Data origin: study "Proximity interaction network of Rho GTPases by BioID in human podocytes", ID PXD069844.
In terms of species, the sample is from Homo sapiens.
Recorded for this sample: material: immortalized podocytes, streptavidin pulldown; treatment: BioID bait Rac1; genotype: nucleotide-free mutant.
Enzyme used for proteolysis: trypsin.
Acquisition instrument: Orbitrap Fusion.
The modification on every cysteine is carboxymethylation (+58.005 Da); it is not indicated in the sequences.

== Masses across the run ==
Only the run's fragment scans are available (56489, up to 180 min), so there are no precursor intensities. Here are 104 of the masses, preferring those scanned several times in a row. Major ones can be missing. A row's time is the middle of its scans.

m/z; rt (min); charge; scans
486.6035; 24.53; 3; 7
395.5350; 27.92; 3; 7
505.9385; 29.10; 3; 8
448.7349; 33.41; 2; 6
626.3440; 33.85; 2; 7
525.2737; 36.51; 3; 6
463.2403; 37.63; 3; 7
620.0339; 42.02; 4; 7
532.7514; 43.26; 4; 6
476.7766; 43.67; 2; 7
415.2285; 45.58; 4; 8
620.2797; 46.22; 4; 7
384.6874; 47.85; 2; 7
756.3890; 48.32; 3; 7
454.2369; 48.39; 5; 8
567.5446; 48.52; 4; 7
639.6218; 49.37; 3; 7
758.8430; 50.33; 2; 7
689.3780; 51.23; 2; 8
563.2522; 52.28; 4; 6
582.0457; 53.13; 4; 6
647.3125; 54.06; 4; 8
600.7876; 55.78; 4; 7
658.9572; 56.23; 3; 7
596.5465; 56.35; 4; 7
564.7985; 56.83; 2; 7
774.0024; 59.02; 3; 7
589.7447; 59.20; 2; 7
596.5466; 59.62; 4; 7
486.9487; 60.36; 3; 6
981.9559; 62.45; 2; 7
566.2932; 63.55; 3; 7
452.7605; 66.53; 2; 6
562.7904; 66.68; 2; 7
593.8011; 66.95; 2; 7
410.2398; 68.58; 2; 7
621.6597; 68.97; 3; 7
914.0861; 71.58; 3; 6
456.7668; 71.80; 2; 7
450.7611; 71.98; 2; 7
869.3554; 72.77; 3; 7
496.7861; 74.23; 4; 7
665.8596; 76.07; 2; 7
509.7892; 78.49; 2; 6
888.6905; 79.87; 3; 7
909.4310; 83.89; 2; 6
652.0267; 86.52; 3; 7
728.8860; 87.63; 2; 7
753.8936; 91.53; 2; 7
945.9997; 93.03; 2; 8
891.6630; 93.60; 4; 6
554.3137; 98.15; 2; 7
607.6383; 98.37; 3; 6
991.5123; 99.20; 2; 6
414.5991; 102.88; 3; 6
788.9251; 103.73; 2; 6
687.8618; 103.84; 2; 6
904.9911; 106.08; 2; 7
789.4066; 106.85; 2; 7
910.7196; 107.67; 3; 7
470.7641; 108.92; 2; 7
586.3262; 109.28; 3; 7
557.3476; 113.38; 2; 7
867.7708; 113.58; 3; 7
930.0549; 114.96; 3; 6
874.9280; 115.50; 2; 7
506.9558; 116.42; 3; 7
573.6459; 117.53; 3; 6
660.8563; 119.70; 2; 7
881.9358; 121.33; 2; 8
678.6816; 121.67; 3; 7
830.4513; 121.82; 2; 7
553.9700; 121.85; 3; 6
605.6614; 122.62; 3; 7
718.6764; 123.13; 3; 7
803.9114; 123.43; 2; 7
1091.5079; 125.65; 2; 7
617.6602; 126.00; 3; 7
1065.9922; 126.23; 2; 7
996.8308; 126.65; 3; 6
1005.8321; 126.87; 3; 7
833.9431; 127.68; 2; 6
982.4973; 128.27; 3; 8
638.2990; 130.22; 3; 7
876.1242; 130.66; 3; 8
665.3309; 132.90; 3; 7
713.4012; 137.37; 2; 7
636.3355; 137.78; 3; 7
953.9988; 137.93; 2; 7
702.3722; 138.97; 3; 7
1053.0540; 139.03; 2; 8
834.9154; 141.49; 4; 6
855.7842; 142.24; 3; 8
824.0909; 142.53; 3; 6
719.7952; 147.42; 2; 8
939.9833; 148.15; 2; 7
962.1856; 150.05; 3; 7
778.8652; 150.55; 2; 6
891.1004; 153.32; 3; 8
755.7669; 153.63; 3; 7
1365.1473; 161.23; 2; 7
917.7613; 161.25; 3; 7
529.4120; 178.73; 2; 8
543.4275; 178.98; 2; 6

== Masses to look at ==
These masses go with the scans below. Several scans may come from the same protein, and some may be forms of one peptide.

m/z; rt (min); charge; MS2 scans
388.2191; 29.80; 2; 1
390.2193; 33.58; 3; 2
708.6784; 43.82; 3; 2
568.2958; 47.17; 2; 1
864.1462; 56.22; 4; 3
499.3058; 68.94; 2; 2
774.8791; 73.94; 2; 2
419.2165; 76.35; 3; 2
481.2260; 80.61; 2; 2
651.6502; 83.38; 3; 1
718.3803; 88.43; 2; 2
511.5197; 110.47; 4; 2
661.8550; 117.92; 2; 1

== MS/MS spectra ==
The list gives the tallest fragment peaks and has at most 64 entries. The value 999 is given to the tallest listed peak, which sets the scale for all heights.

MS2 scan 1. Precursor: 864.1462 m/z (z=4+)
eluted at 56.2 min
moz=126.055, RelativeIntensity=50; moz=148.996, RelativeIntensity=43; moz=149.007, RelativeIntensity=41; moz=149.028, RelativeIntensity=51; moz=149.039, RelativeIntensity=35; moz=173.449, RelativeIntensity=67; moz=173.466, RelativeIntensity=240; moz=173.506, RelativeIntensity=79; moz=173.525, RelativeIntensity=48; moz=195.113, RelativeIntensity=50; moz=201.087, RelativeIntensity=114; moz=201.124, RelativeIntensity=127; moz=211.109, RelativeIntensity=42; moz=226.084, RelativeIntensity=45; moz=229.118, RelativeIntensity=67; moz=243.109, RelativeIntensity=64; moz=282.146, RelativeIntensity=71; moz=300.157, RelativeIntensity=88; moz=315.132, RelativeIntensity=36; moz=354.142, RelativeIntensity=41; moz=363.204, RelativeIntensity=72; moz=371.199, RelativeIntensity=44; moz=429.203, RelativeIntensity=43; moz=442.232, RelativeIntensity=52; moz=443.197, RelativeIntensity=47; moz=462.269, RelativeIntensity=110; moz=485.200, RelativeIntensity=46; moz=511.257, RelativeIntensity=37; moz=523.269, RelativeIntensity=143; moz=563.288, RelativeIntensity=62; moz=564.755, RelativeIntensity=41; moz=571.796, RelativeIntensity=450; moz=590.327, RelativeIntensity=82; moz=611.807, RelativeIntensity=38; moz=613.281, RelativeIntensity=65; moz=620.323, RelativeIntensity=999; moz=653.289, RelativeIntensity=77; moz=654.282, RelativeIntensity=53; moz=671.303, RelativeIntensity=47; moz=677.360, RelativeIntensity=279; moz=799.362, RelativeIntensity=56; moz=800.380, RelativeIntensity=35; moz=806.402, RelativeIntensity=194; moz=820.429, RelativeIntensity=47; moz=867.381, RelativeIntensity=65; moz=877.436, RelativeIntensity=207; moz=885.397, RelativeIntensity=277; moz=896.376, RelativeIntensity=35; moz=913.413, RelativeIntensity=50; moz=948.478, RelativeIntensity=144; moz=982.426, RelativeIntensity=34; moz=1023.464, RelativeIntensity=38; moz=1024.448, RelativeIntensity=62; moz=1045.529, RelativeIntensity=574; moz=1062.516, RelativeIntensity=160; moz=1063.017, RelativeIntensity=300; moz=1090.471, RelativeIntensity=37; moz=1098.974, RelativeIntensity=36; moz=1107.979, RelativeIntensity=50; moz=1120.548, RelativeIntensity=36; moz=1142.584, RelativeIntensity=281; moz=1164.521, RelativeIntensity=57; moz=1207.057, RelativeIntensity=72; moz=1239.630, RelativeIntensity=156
Top hit: EVAENQQNQSSDPEEEKGSQPPPAAESQSSLR
Confidence in the match: confident, 99%
From: Band 4.1-like protein 2 (EPB41L2, O43491)
Labelled peaks: PP internal 195.113, AE internal 201.087, a2 201.124, b2-H2O 211.109, b2 229.118, NQ internal 243.109, b3-H2O 282.146, b3 300.157, AEN internal 315.132, PPPA internal 363.204, b4 429.203, y4 462.269, y10++ 523.269, y11-NH3++ 563.288, y11++ 571.796, y5 590.327, y12-NH3++ 611.807, PEEEK internal 613.281, y12++ 620.323, b6-H2O 653.289, b6-NH3 654.282, b6 671.303, y6 677.360, b7 799.362, y7 806.402, y16++ 820.429, y8 877.436, b8-NH3 896.376, b8 913.413, y9 948.478, b9-H2O 1023.464, b9-NH3 1024.448, y10 1045.529, y20++ 1062.516, y20++ isotope 1063.017, b20-H2O++ 1098.974, b20++ 1107.979, y11 1142.584, y23++ 1207.057, y12 1239.630

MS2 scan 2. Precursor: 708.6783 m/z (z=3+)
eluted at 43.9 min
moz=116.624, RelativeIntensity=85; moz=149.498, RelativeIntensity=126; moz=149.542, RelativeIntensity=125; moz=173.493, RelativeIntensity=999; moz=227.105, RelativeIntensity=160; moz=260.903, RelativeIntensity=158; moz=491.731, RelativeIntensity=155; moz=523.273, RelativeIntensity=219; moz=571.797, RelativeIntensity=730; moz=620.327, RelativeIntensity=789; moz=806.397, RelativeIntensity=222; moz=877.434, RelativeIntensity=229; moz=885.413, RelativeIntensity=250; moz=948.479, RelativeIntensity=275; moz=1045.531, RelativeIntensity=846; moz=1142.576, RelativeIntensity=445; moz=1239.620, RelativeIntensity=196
Compared with scan 1, this peptide measures about 1329.54 Da lighter. The peaks in common include that scan's y8, y9, y10, y10++, y11, y11++, y12 and y12++.
Top hit: PEEEKGSQPPPAAESQSSLR
Confidence in the match: fairly confident, 90%
From: Band 4.1-like protein 2 (EPB41L2, O43491)
Labelled peaks: b2 227.105, b9++ 491.731, y10++ 523.273, y11++ 571.797, y12++ 620.327, y7 806.397, y8 877.434, b8 885.413, y9 948.479, y10 1045.531, y11 1142.576, y12 1239.620

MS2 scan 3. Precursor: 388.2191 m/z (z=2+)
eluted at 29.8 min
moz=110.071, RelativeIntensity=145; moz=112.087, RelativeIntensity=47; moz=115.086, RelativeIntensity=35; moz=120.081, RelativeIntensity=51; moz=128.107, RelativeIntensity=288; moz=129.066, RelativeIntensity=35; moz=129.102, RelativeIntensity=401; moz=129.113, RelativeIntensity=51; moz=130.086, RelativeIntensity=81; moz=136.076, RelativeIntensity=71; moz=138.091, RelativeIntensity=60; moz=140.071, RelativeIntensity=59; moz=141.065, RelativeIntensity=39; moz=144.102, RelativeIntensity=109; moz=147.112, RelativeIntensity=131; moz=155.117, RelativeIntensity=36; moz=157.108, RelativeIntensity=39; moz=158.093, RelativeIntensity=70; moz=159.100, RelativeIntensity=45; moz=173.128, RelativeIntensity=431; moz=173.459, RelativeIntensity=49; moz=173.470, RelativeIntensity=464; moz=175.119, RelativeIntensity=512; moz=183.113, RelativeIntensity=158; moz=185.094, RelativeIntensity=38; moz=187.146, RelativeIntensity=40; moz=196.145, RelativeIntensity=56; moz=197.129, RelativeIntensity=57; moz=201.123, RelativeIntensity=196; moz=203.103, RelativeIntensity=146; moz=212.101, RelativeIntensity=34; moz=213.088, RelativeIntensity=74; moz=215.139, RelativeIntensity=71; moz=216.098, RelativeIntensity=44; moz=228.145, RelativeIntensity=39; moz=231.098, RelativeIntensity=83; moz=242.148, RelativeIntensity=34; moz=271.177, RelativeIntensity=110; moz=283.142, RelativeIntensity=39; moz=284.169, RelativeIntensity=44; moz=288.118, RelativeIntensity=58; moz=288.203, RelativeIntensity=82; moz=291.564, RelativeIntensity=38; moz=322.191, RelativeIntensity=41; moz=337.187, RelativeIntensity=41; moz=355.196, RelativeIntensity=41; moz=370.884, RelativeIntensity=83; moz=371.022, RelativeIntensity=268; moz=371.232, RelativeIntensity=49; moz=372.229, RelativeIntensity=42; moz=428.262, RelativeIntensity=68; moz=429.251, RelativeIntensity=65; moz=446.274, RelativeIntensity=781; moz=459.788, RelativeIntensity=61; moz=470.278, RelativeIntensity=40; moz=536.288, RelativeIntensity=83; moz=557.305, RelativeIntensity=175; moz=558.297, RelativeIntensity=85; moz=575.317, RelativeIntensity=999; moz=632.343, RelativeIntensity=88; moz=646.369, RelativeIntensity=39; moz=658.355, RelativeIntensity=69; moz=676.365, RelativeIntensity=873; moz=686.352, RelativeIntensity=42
Top hit: VTEGTIR
Confidence in the match: confident, 99%
From: Band 4.1-like protein 2 (EPB41L2, O43491)
Labelled peaks: imm(R-NH3) 112.087, imm(R) 129.113, y1-H2O 157.108, y1-NH3 158.093, a2 173.128, y1 175.119, b2-H2O 183.113, TI-CO internal 187.146, TI-H2O internal 197.129, b2 201.123, TE-CO internal 203.103, TE-H2O internal 213.088, TI internal 215.139, TE internal 231.098, y2-NH3 271.177, TEG internal 288.118, y2 288.203, y3-NH3 372.229, y4-H2O 428.262, y4-NH3 429.251, y4 446.274, y5-H2O 557.305, y5-NH3 558.297, y5 575.317, y6-H2O 658.355, y6 676.365

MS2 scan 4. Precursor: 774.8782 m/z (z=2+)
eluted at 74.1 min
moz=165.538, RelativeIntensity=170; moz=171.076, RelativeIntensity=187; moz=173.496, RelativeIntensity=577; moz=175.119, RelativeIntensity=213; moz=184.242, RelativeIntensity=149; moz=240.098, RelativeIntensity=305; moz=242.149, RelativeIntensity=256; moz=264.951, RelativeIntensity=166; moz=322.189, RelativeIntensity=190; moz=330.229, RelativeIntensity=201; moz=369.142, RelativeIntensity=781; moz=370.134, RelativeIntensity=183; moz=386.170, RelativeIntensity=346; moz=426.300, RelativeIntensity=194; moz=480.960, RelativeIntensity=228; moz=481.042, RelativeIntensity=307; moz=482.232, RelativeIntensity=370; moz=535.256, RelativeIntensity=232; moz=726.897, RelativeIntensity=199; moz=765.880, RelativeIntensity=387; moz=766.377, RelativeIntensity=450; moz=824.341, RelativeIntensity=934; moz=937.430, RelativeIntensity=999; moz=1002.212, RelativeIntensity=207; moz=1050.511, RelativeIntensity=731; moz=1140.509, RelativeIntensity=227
Top hit: QEQLLLSSDSASDR
Confidence in the match: fairly confident, 90%
From: Rho guanine nucleotide exchange factor 16 (ARHGEF16, Q5VV41)
Labelled peaks: y1 175.119, b2-H2O 240.098, QL internal 242.149, b3-NH3 369.142, b3 386.170, b4-NH3 482.232, y5 535.256, precursor-H2O++ 765.880, precursor-NH3++ 766.377, y8 824.341, y9 937.430, y10 1050.511

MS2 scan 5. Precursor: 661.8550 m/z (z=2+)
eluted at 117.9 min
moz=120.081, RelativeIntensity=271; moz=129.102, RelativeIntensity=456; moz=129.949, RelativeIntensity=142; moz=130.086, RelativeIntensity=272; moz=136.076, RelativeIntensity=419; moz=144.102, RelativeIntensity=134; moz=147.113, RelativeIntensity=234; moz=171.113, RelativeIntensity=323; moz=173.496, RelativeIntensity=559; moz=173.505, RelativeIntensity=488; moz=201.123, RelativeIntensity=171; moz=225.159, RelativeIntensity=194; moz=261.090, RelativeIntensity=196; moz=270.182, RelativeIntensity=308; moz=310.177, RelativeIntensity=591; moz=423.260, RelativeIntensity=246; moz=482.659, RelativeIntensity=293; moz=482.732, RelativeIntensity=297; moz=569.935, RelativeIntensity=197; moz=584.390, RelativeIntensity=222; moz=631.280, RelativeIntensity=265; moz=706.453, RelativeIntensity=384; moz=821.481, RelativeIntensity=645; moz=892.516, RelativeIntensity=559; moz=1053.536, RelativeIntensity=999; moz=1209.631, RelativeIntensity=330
Top hit: LGVCAN[+0.9840]GLLIYK
Confidence in the match: confident, 99%
From: Band 4.1-like protein 2 (EPB41L2, O43491)
Labelled peaks: y1-H2O 129.102, y1-NH3 130.086, imm(Y) 136.076, y1 147.113, b2 171.113, VC internal 261.090, b3 270.182, y2 310.177, y3 423.260, y6 706.453, y7 821.481, y8 892.516, y9 1053.536, y11 1209.631

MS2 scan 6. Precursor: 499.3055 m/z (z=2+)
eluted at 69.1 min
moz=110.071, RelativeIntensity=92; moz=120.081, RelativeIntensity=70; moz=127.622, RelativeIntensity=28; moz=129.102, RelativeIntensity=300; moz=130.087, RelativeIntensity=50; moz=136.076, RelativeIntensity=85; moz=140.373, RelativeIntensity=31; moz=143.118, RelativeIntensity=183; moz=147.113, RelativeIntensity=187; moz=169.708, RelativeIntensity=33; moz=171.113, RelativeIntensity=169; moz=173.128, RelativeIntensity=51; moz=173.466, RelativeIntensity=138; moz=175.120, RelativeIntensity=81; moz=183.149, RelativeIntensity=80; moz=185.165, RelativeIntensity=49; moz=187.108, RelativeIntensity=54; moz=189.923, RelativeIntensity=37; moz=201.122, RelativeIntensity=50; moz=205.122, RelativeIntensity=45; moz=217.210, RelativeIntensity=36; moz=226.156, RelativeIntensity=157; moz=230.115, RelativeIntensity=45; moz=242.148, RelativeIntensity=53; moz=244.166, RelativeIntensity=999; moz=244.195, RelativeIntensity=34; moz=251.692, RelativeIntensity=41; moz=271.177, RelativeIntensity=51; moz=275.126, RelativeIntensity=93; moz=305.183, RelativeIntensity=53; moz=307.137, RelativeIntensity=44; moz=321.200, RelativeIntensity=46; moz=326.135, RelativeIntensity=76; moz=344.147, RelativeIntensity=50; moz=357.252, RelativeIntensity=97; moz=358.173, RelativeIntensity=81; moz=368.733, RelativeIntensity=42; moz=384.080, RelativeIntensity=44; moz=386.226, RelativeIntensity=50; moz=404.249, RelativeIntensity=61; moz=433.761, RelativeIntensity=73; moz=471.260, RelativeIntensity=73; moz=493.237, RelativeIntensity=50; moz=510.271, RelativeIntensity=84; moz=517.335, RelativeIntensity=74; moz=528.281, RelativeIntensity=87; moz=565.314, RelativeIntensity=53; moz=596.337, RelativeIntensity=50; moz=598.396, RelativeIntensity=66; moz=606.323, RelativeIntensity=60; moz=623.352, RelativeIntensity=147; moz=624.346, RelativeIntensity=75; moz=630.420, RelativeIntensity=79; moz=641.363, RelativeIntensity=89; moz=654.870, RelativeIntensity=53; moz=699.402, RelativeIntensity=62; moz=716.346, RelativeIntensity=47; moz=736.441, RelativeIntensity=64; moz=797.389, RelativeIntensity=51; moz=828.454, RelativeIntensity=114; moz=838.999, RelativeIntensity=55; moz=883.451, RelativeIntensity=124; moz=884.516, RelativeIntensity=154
Top hit: LGTQQLIPK
Confidence in the match: confident, 99%
From: Rho guanine nucleotide exchange factor 16 (ARHGEF16, Q5VV41)
Labelled peaks: y1-H2O 129.102, y1-NH3 130.087, a2 143.118, y1 147.113, b2 171.113, y2-H2O 226.156, TQ internal 230.115, QL internal 242.148, y2 244.166, y3 357.252, TQQ internal 358.173, y8-H2O++ 433.761, TQQL internal 471.260, b5-H2O 510.271, b5 528.281, y5 598.396, b6-H2O 623.352, b6-NH3 624.346, b6 641.363, b7-H2O 736.441, y8 884.516

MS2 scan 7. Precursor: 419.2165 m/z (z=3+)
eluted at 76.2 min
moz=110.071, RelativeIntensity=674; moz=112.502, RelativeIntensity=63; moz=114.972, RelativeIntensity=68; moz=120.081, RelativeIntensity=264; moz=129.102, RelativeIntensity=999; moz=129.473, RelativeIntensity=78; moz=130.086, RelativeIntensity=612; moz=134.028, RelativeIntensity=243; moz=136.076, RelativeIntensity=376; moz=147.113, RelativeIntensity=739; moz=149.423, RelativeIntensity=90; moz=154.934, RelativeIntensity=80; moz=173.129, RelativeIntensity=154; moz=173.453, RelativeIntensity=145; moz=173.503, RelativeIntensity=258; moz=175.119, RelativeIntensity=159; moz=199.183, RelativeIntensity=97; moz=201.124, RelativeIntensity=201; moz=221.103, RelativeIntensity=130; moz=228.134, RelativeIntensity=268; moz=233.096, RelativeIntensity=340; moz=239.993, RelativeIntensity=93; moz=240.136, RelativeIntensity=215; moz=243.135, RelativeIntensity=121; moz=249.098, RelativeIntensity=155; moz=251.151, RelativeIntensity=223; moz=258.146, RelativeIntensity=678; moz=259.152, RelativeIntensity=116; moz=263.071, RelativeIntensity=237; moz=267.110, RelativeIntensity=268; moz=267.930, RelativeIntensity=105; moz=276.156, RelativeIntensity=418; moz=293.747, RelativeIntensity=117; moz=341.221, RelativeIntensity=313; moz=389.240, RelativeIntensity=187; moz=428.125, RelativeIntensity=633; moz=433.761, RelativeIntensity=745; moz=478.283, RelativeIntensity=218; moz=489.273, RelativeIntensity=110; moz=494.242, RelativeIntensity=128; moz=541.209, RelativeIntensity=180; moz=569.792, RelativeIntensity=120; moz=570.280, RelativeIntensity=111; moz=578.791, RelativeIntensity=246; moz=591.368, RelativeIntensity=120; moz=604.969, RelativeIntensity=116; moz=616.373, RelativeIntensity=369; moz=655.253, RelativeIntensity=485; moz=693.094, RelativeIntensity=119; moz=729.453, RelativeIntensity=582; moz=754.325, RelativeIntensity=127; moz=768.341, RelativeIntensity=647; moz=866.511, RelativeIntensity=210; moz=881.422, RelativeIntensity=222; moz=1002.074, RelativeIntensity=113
Top hit: VCEHLNLLEK
Confidence in the match: confident, 99%
From: Band 4.1-like protein 2 (EPB41L2, O43491) (or a close relative)
Labelled peaks: imm(H) 110.071, y1-H2O 129.102, y1-NH3 130.086, y1 147.113, LN internal 228.134, a2 233.096, LE internal 243.135, EH-H2O internal 249.098, HL internal 251.151, y2-H2O 258.146, EH internal 267.110, y2 276.156, LNL internal 341.221, y3 389.240, CEH internal 428.125, y7++ 433.761, y8-H2O++ 489.273, CEHL internal 541.209, y9-H2O++ 569.792, y9-NH3++ 570.280, y9++ 578.791, y5 616.373, y6 729.453, b6 754.325, y7 866.511

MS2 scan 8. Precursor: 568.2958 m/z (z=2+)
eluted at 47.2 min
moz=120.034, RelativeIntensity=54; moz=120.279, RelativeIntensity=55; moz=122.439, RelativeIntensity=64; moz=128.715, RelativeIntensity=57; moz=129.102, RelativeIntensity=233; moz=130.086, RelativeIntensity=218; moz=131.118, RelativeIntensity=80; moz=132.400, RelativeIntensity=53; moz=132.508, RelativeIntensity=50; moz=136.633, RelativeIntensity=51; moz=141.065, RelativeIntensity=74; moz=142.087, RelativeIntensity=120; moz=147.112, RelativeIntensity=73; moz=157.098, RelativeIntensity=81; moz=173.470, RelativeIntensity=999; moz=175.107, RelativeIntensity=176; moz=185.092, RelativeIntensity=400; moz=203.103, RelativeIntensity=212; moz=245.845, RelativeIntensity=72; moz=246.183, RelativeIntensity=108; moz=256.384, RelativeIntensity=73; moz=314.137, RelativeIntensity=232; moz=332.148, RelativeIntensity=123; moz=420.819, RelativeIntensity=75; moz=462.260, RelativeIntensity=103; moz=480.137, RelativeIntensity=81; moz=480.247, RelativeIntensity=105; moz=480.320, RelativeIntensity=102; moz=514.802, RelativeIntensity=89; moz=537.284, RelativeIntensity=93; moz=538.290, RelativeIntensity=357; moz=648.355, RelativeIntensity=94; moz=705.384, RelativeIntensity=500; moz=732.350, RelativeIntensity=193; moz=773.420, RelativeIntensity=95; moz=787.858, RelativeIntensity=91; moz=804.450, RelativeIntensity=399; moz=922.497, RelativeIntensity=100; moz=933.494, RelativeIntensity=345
Top hit: TTEVGSVSEVK
Confidence in the match: confident, 99%
From: Band 4.1-like protein 2 (EPB41L2, O43491)
Labelled peaks: y1-H2O 129.102, y1-NH3 130.086, y1 147.112, VG internal 157.098, a2 175.107, b2-H2O 185.092, b2 203.103, y2 246.183, b3-H2O 314.137, b3 332.148, y4 462.260, y6 648.355, y7 705.384, y8 804.450, y9 933.494

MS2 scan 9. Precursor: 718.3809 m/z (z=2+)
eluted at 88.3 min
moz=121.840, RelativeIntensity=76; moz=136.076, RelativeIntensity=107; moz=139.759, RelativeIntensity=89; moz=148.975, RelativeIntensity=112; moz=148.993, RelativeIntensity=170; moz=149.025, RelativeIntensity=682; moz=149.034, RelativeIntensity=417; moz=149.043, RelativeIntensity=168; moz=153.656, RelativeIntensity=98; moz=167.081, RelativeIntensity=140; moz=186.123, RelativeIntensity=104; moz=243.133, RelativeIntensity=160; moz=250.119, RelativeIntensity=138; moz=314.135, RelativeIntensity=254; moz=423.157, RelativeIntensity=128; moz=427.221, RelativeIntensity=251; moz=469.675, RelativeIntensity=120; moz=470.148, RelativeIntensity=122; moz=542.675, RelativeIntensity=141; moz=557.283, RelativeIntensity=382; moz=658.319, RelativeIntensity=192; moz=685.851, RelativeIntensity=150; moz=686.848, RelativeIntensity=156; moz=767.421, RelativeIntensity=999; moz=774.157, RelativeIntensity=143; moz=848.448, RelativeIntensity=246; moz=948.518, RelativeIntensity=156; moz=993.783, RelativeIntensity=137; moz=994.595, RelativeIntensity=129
Top hit: IEPSELPLPGGGNR
Confidence in the match: fairly confident, 90%
From: Rho guanine nucleotide exchange factor 16 (ARHGEF16, Q5VV41)
Labelled peaks: b2 243.133, EPS internal 314.135, b4 427.221, y6 557.283, y8 767.421

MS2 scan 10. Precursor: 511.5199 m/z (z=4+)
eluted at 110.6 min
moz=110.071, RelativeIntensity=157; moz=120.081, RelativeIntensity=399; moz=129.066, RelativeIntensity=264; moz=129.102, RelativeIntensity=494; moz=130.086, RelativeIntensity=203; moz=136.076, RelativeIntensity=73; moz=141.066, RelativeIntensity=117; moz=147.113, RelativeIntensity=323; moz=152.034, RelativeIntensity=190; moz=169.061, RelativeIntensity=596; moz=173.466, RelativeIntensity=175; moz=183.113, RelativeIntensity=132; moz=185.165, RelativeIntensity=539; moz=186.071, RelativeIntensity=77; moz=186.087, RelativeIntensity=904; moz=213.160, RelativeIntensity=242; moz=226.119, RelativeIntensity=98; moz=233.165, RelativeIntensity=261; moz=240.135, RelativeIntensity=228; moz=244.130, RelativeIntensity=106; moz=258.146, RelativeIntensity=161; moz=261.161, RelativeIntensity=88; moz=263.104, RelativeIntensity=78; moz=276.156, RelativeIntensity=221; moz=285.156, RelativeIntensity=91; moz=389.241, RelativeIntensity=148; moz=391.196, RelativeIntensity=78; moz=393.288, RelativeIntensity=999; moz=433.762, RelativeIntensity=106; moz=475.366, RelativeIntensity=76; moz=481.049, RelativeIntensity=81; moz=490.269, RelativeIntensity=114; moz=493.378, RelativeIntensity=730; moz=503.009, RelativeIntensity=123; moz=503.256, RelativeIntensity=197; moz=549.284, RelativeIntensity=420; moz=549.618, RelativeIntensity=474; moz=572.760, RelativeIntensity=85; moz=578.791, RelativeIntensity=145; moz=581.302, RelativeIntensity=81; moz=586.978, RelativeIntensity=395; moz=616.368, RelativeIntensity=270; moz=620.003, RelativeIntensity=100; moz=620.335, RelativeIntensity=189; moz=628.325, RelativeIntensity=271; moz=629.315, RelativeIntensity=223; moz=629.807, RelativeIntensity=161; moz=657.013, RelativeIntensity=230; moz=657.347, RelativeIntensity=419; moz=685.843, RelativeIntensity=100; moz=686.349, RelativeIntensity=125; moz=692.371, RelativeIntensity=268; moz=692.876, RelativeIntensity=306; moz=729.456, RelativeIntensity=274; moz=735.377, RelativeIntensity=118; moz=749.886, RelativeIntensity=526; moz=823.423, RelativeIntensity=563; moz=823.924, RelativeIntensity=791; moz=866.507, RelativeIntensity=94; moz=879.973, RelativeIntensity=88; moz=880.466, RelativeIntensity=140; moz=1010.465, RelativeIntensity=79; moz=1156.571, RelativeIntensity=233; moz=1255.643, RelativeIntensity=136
Relative to scan 7, the neutral mass is about 787.42 Da heavier. Recurring here: that scan's y1, y2, y3, y5, y6, y7, y7++ and y9++.
Top hit: GQVLFDKVCEHLNLLEK
Confidence in the match: confident, 99%
From: Band 4.1-like protein 2 (EPB41L2, O43491) (or a close relative)
Labelled peaks: imm(H) 110.071, imm(F) 120.081, y1-H2O 129.102, y1-NH3 130.086, y1 147.113, b2-NH3 169.061, VL-CO internal 185.165, b2 186.087, VL internal 213.160, LF-CO internal 233.165, DK internal 244.130, y2-H2O 258.146, LF internal 261.161, FD internal 263.104, y2 276.156, b3 285.156, y3 389.241, y7++ 433.762, FDKV internal 490.269, y13+++ 549.284, y13+++ isotope 549.618, y9++ 578.791, y14+++ 586.978, y5 616.368, y15+++ 620.003, y15+++ isotope 620.335, y10++ 628.325, y11++ 692.371, y11++ isotope 692.876, y6 729.456, y12++ 749.886, y13++ 823.423, y13++ isotope 823.924, y7 866.507, y14++ 879.973, y9 1156.571, y10 1255.643

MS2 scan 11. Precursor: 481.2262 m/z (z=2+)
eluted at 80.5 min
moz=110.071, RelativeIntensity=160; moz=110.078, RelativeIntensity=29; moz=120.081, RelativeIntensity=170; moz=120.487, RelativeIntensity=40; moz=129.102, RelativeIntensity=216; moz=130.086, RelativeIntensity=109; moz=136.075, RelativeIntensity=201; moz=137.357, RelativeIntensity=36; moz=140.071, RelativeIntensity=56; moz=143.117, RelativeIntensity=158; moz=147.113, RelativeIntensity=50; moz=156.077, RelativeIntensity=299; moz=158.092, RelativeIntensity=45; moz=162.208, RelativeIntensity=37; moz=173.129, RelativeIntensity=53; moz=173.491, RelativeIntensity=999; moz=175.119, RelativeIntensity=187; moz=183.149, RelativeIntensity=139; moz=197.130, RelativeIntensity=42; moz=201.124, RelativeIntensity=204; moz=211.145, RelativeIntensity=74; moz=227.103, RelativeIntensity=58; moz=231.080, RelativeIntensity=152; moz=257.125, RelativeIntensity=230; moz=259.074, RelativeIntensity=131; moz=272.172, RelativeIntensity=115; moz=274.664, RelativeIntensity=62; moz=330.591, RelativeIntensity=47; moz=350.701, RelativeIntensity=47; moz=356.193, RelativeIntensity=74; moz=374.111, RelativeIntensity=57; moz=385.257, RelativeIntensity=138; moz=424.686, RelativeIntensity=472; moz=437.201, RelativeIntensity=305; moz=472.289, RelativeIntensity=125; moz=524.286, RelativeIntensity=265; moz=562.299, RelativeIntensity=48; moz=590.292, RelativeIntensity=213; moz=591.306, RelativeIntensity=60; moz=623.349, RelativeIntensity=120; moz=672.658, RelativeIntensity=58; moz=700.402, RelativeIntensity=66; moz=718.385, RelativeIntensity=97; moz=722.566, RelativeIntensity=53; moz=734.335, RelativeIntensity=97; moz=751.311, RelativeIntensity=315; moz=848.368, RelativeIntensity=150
Top hit: LPCSFVTH
Confidence in the match: confident, 99%
From: Band 4.1-like protein 2 (EPB41L2, O43491) (or a close relative)
Labelled peaks: imm(H) 110.071, imm(F) 120.081, y1 156.077, a2 183.149, b2 211.145, y2 257.125, y3 356.193, y7++ 424.686, y5 590.292, y6 751.311, y7 848.368

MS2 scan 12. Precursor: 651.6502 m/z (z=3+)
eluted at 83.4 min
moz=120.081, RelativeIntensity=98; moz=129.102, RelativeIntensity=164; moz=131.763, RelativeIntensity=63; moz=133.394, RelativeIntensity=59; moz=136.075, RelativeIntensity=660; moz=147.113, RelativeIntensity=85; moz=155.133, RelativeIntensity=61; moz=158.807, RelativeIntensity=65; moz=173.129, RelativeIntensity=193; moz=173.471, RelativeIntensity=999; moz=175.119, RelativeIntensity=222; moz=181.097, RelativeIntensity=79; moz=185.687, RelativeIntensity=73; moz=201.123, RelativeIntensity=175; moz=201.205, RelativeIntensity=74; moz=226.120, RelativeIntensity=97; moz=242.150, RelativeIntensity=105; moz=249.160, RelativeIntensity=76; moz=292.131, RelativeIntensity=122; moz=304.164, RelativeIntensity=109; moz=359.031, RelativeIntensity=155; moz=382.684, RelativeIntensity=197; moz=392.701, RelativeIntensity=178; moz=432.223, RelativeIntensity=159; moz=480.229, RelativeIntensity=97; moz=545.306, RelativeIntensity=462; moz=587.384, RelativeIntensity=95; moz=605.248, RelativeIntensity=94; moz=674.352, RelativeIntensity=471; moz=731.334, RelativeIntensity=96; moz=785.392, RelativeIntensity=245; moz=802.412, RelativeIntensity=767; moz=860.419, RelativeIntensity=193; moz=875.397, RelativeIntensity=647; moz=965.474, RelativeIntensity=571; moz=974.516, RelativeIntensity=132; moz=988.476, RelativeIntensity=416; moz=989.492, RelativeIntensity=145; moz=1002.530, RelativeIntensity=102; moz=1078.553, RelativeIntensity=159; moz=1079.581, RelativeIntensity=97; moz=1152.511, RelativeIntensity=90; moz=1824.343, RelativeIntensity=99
Top hit: GSFKDDPQLYQEIQER
Confidence in the match: confident, 99%
From: Rho guanine nucleotide exchange factor 16 (ARHGEF16, Q5VV41)
Labelled peaks: imm(F) 120.081, imm(Y) 136.075, y1 175.119, PQ internal 226.120, QL internal 242.150, b3 292.131, y2 304.164, y6-H2O++ 392.701, y3 432.223, y4 545.306, y5 674.352, y6-NH3 785.392, y6 802.412, b8 875.397, y7 965.474, b9 988.476, y8 1078.553

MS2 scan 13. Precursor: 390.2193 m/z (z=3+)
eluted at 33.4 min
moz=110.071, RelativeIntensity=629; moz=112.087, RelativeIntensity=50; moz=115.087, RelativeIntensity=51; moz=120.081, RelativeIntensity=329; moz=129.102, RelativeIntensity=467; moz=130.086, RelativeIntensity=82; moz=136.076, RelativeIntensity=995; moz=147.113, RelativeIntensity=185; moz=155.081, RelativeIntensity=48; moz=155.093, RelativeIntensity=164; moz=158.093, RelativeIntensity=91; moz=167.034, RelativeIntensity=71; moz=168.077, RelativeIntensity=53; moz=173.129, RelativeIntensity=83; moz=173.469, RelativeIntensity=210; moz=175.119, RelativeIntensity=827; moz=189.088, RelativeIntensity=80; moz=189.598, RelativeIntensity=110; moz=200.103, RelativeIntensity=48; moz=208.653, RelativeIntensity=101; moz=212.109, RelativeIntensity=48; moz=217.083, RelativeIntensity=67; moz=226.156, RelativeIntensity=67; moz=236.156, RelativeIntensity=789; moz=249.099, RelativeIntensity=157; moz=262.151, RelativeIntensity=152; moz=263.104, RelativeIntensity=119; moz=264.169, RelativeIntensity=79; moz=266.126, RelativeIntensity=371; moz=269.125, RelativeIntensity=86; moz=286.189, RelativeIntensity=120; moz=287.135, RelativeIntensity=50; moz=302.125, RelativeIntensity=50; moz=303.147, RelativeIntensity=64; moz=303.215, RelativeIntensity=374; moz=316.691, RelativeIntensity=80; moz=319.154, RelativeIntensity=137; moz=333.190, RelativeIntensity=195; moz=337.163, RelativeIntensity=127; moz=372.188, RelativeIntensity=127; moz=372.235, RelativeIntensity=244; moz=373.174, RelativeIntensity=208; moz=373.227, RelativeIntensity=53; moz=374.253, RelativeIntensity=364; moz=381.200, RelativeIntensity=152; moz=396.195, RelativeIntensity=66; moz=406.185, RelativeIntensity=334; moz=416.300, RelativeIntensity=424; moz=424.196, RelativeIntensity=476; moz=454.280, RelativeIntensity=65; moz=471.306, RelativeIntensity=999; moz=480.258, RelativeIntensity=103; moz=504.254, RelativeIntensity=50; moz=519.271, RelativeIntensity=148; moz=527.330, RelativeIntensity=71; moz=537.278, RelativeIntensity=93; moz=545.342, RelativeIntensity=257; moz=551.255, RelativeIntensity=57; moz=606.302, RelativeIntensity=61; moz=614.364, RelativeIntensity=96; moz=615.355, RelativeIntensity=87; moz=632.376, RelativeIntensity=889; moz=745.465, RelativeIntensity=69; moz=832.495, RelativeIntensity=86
Top hit: HQASISELKR
Confidence in the match: confident, 99%
From: Band 4.1-like protein 2 (EPB41L2, O43491)
Labelled peaks: imm(H) 110.071, imm(R-NH3) 112.087, y1-NH3 158.093, y1 175.119, SE-CO internal 189.088, QA internal 200.103, y3++ 208.653, SE internal 217.083, b2-NH3 249.099, y4-H2O++ 264.169, b2 266.126, QAS-H2O internal 269.125, y2-NH3 286.189, QAS internal 287.135, y2 303.215, y5++ 316.691, b3-H2O 319.154, b3 337.163, b4-H2O 406.185, y3 416.300, b4 424.196, b5-H2O 519.271, y4-H2O 527.330, b5 537.278, y4 545.342, b6-H2O 606.302, y5-H2O 614.364, y5 632.376, y6 745.465, y7 832.495

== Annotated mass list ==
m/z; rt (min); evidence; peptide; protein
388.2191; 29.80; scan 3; VTEGTIR; EPB41L2
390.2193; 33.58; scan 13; HQASISELKR; EPB41L2
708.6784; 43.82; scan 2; PEEEKGSQPPPAAESQSSLR; EPB41L2
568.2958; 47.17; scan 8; TTEVGSVSEVK; EPB41L2
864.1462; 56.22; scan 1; EVAENQQNQSSDPEEEKGSQPPPAAESQSSLR; EPB41L2
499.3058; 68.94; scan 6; LGTQQLIPK; ARHGEF16
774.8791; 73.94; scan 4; QEQLLLSSDSASDR; ARHGEF16
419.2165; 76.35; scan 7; VCEHLNLLEK; EPB41L2 (or a close relative)
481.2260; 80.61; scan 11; LPCSFVTH; EPB41L2 (or a close relative)
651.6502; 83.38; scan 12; GSFKDDPQLYQEIQER; ARHGEF16
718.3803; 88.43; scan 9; IEPSELPLPGGGNR; ARHGEF16
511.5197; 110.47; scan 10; GQVLFDKVCEHLNLLEK; EPB41L2 (or a close relative)
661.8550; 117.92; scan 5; LGVCAN[+0.9840]GLLIYK; EPB41L2

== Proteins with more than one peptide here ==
- Scans 1, 2, 3, 5, 7, 8, 10, 11 and 13: 9 peptides of Band 4.1-like protein 2 (EPB41L2, O43491). These scans cover residues 2-12, 29-60, 240-256, 326-333, 421-432, 644-653 and 762-768 of its 1005 residues. 3 of the peptides could also come from a close relative.
- Scans 4, 6, 9 and 12: 4 peptides of Rho guanine nucleotide exchange factor 16 (ARHGEF16, Q5VV41). These scans cover residues 83-91, 207-222, 562-575 and 595-608 of its 709 residues.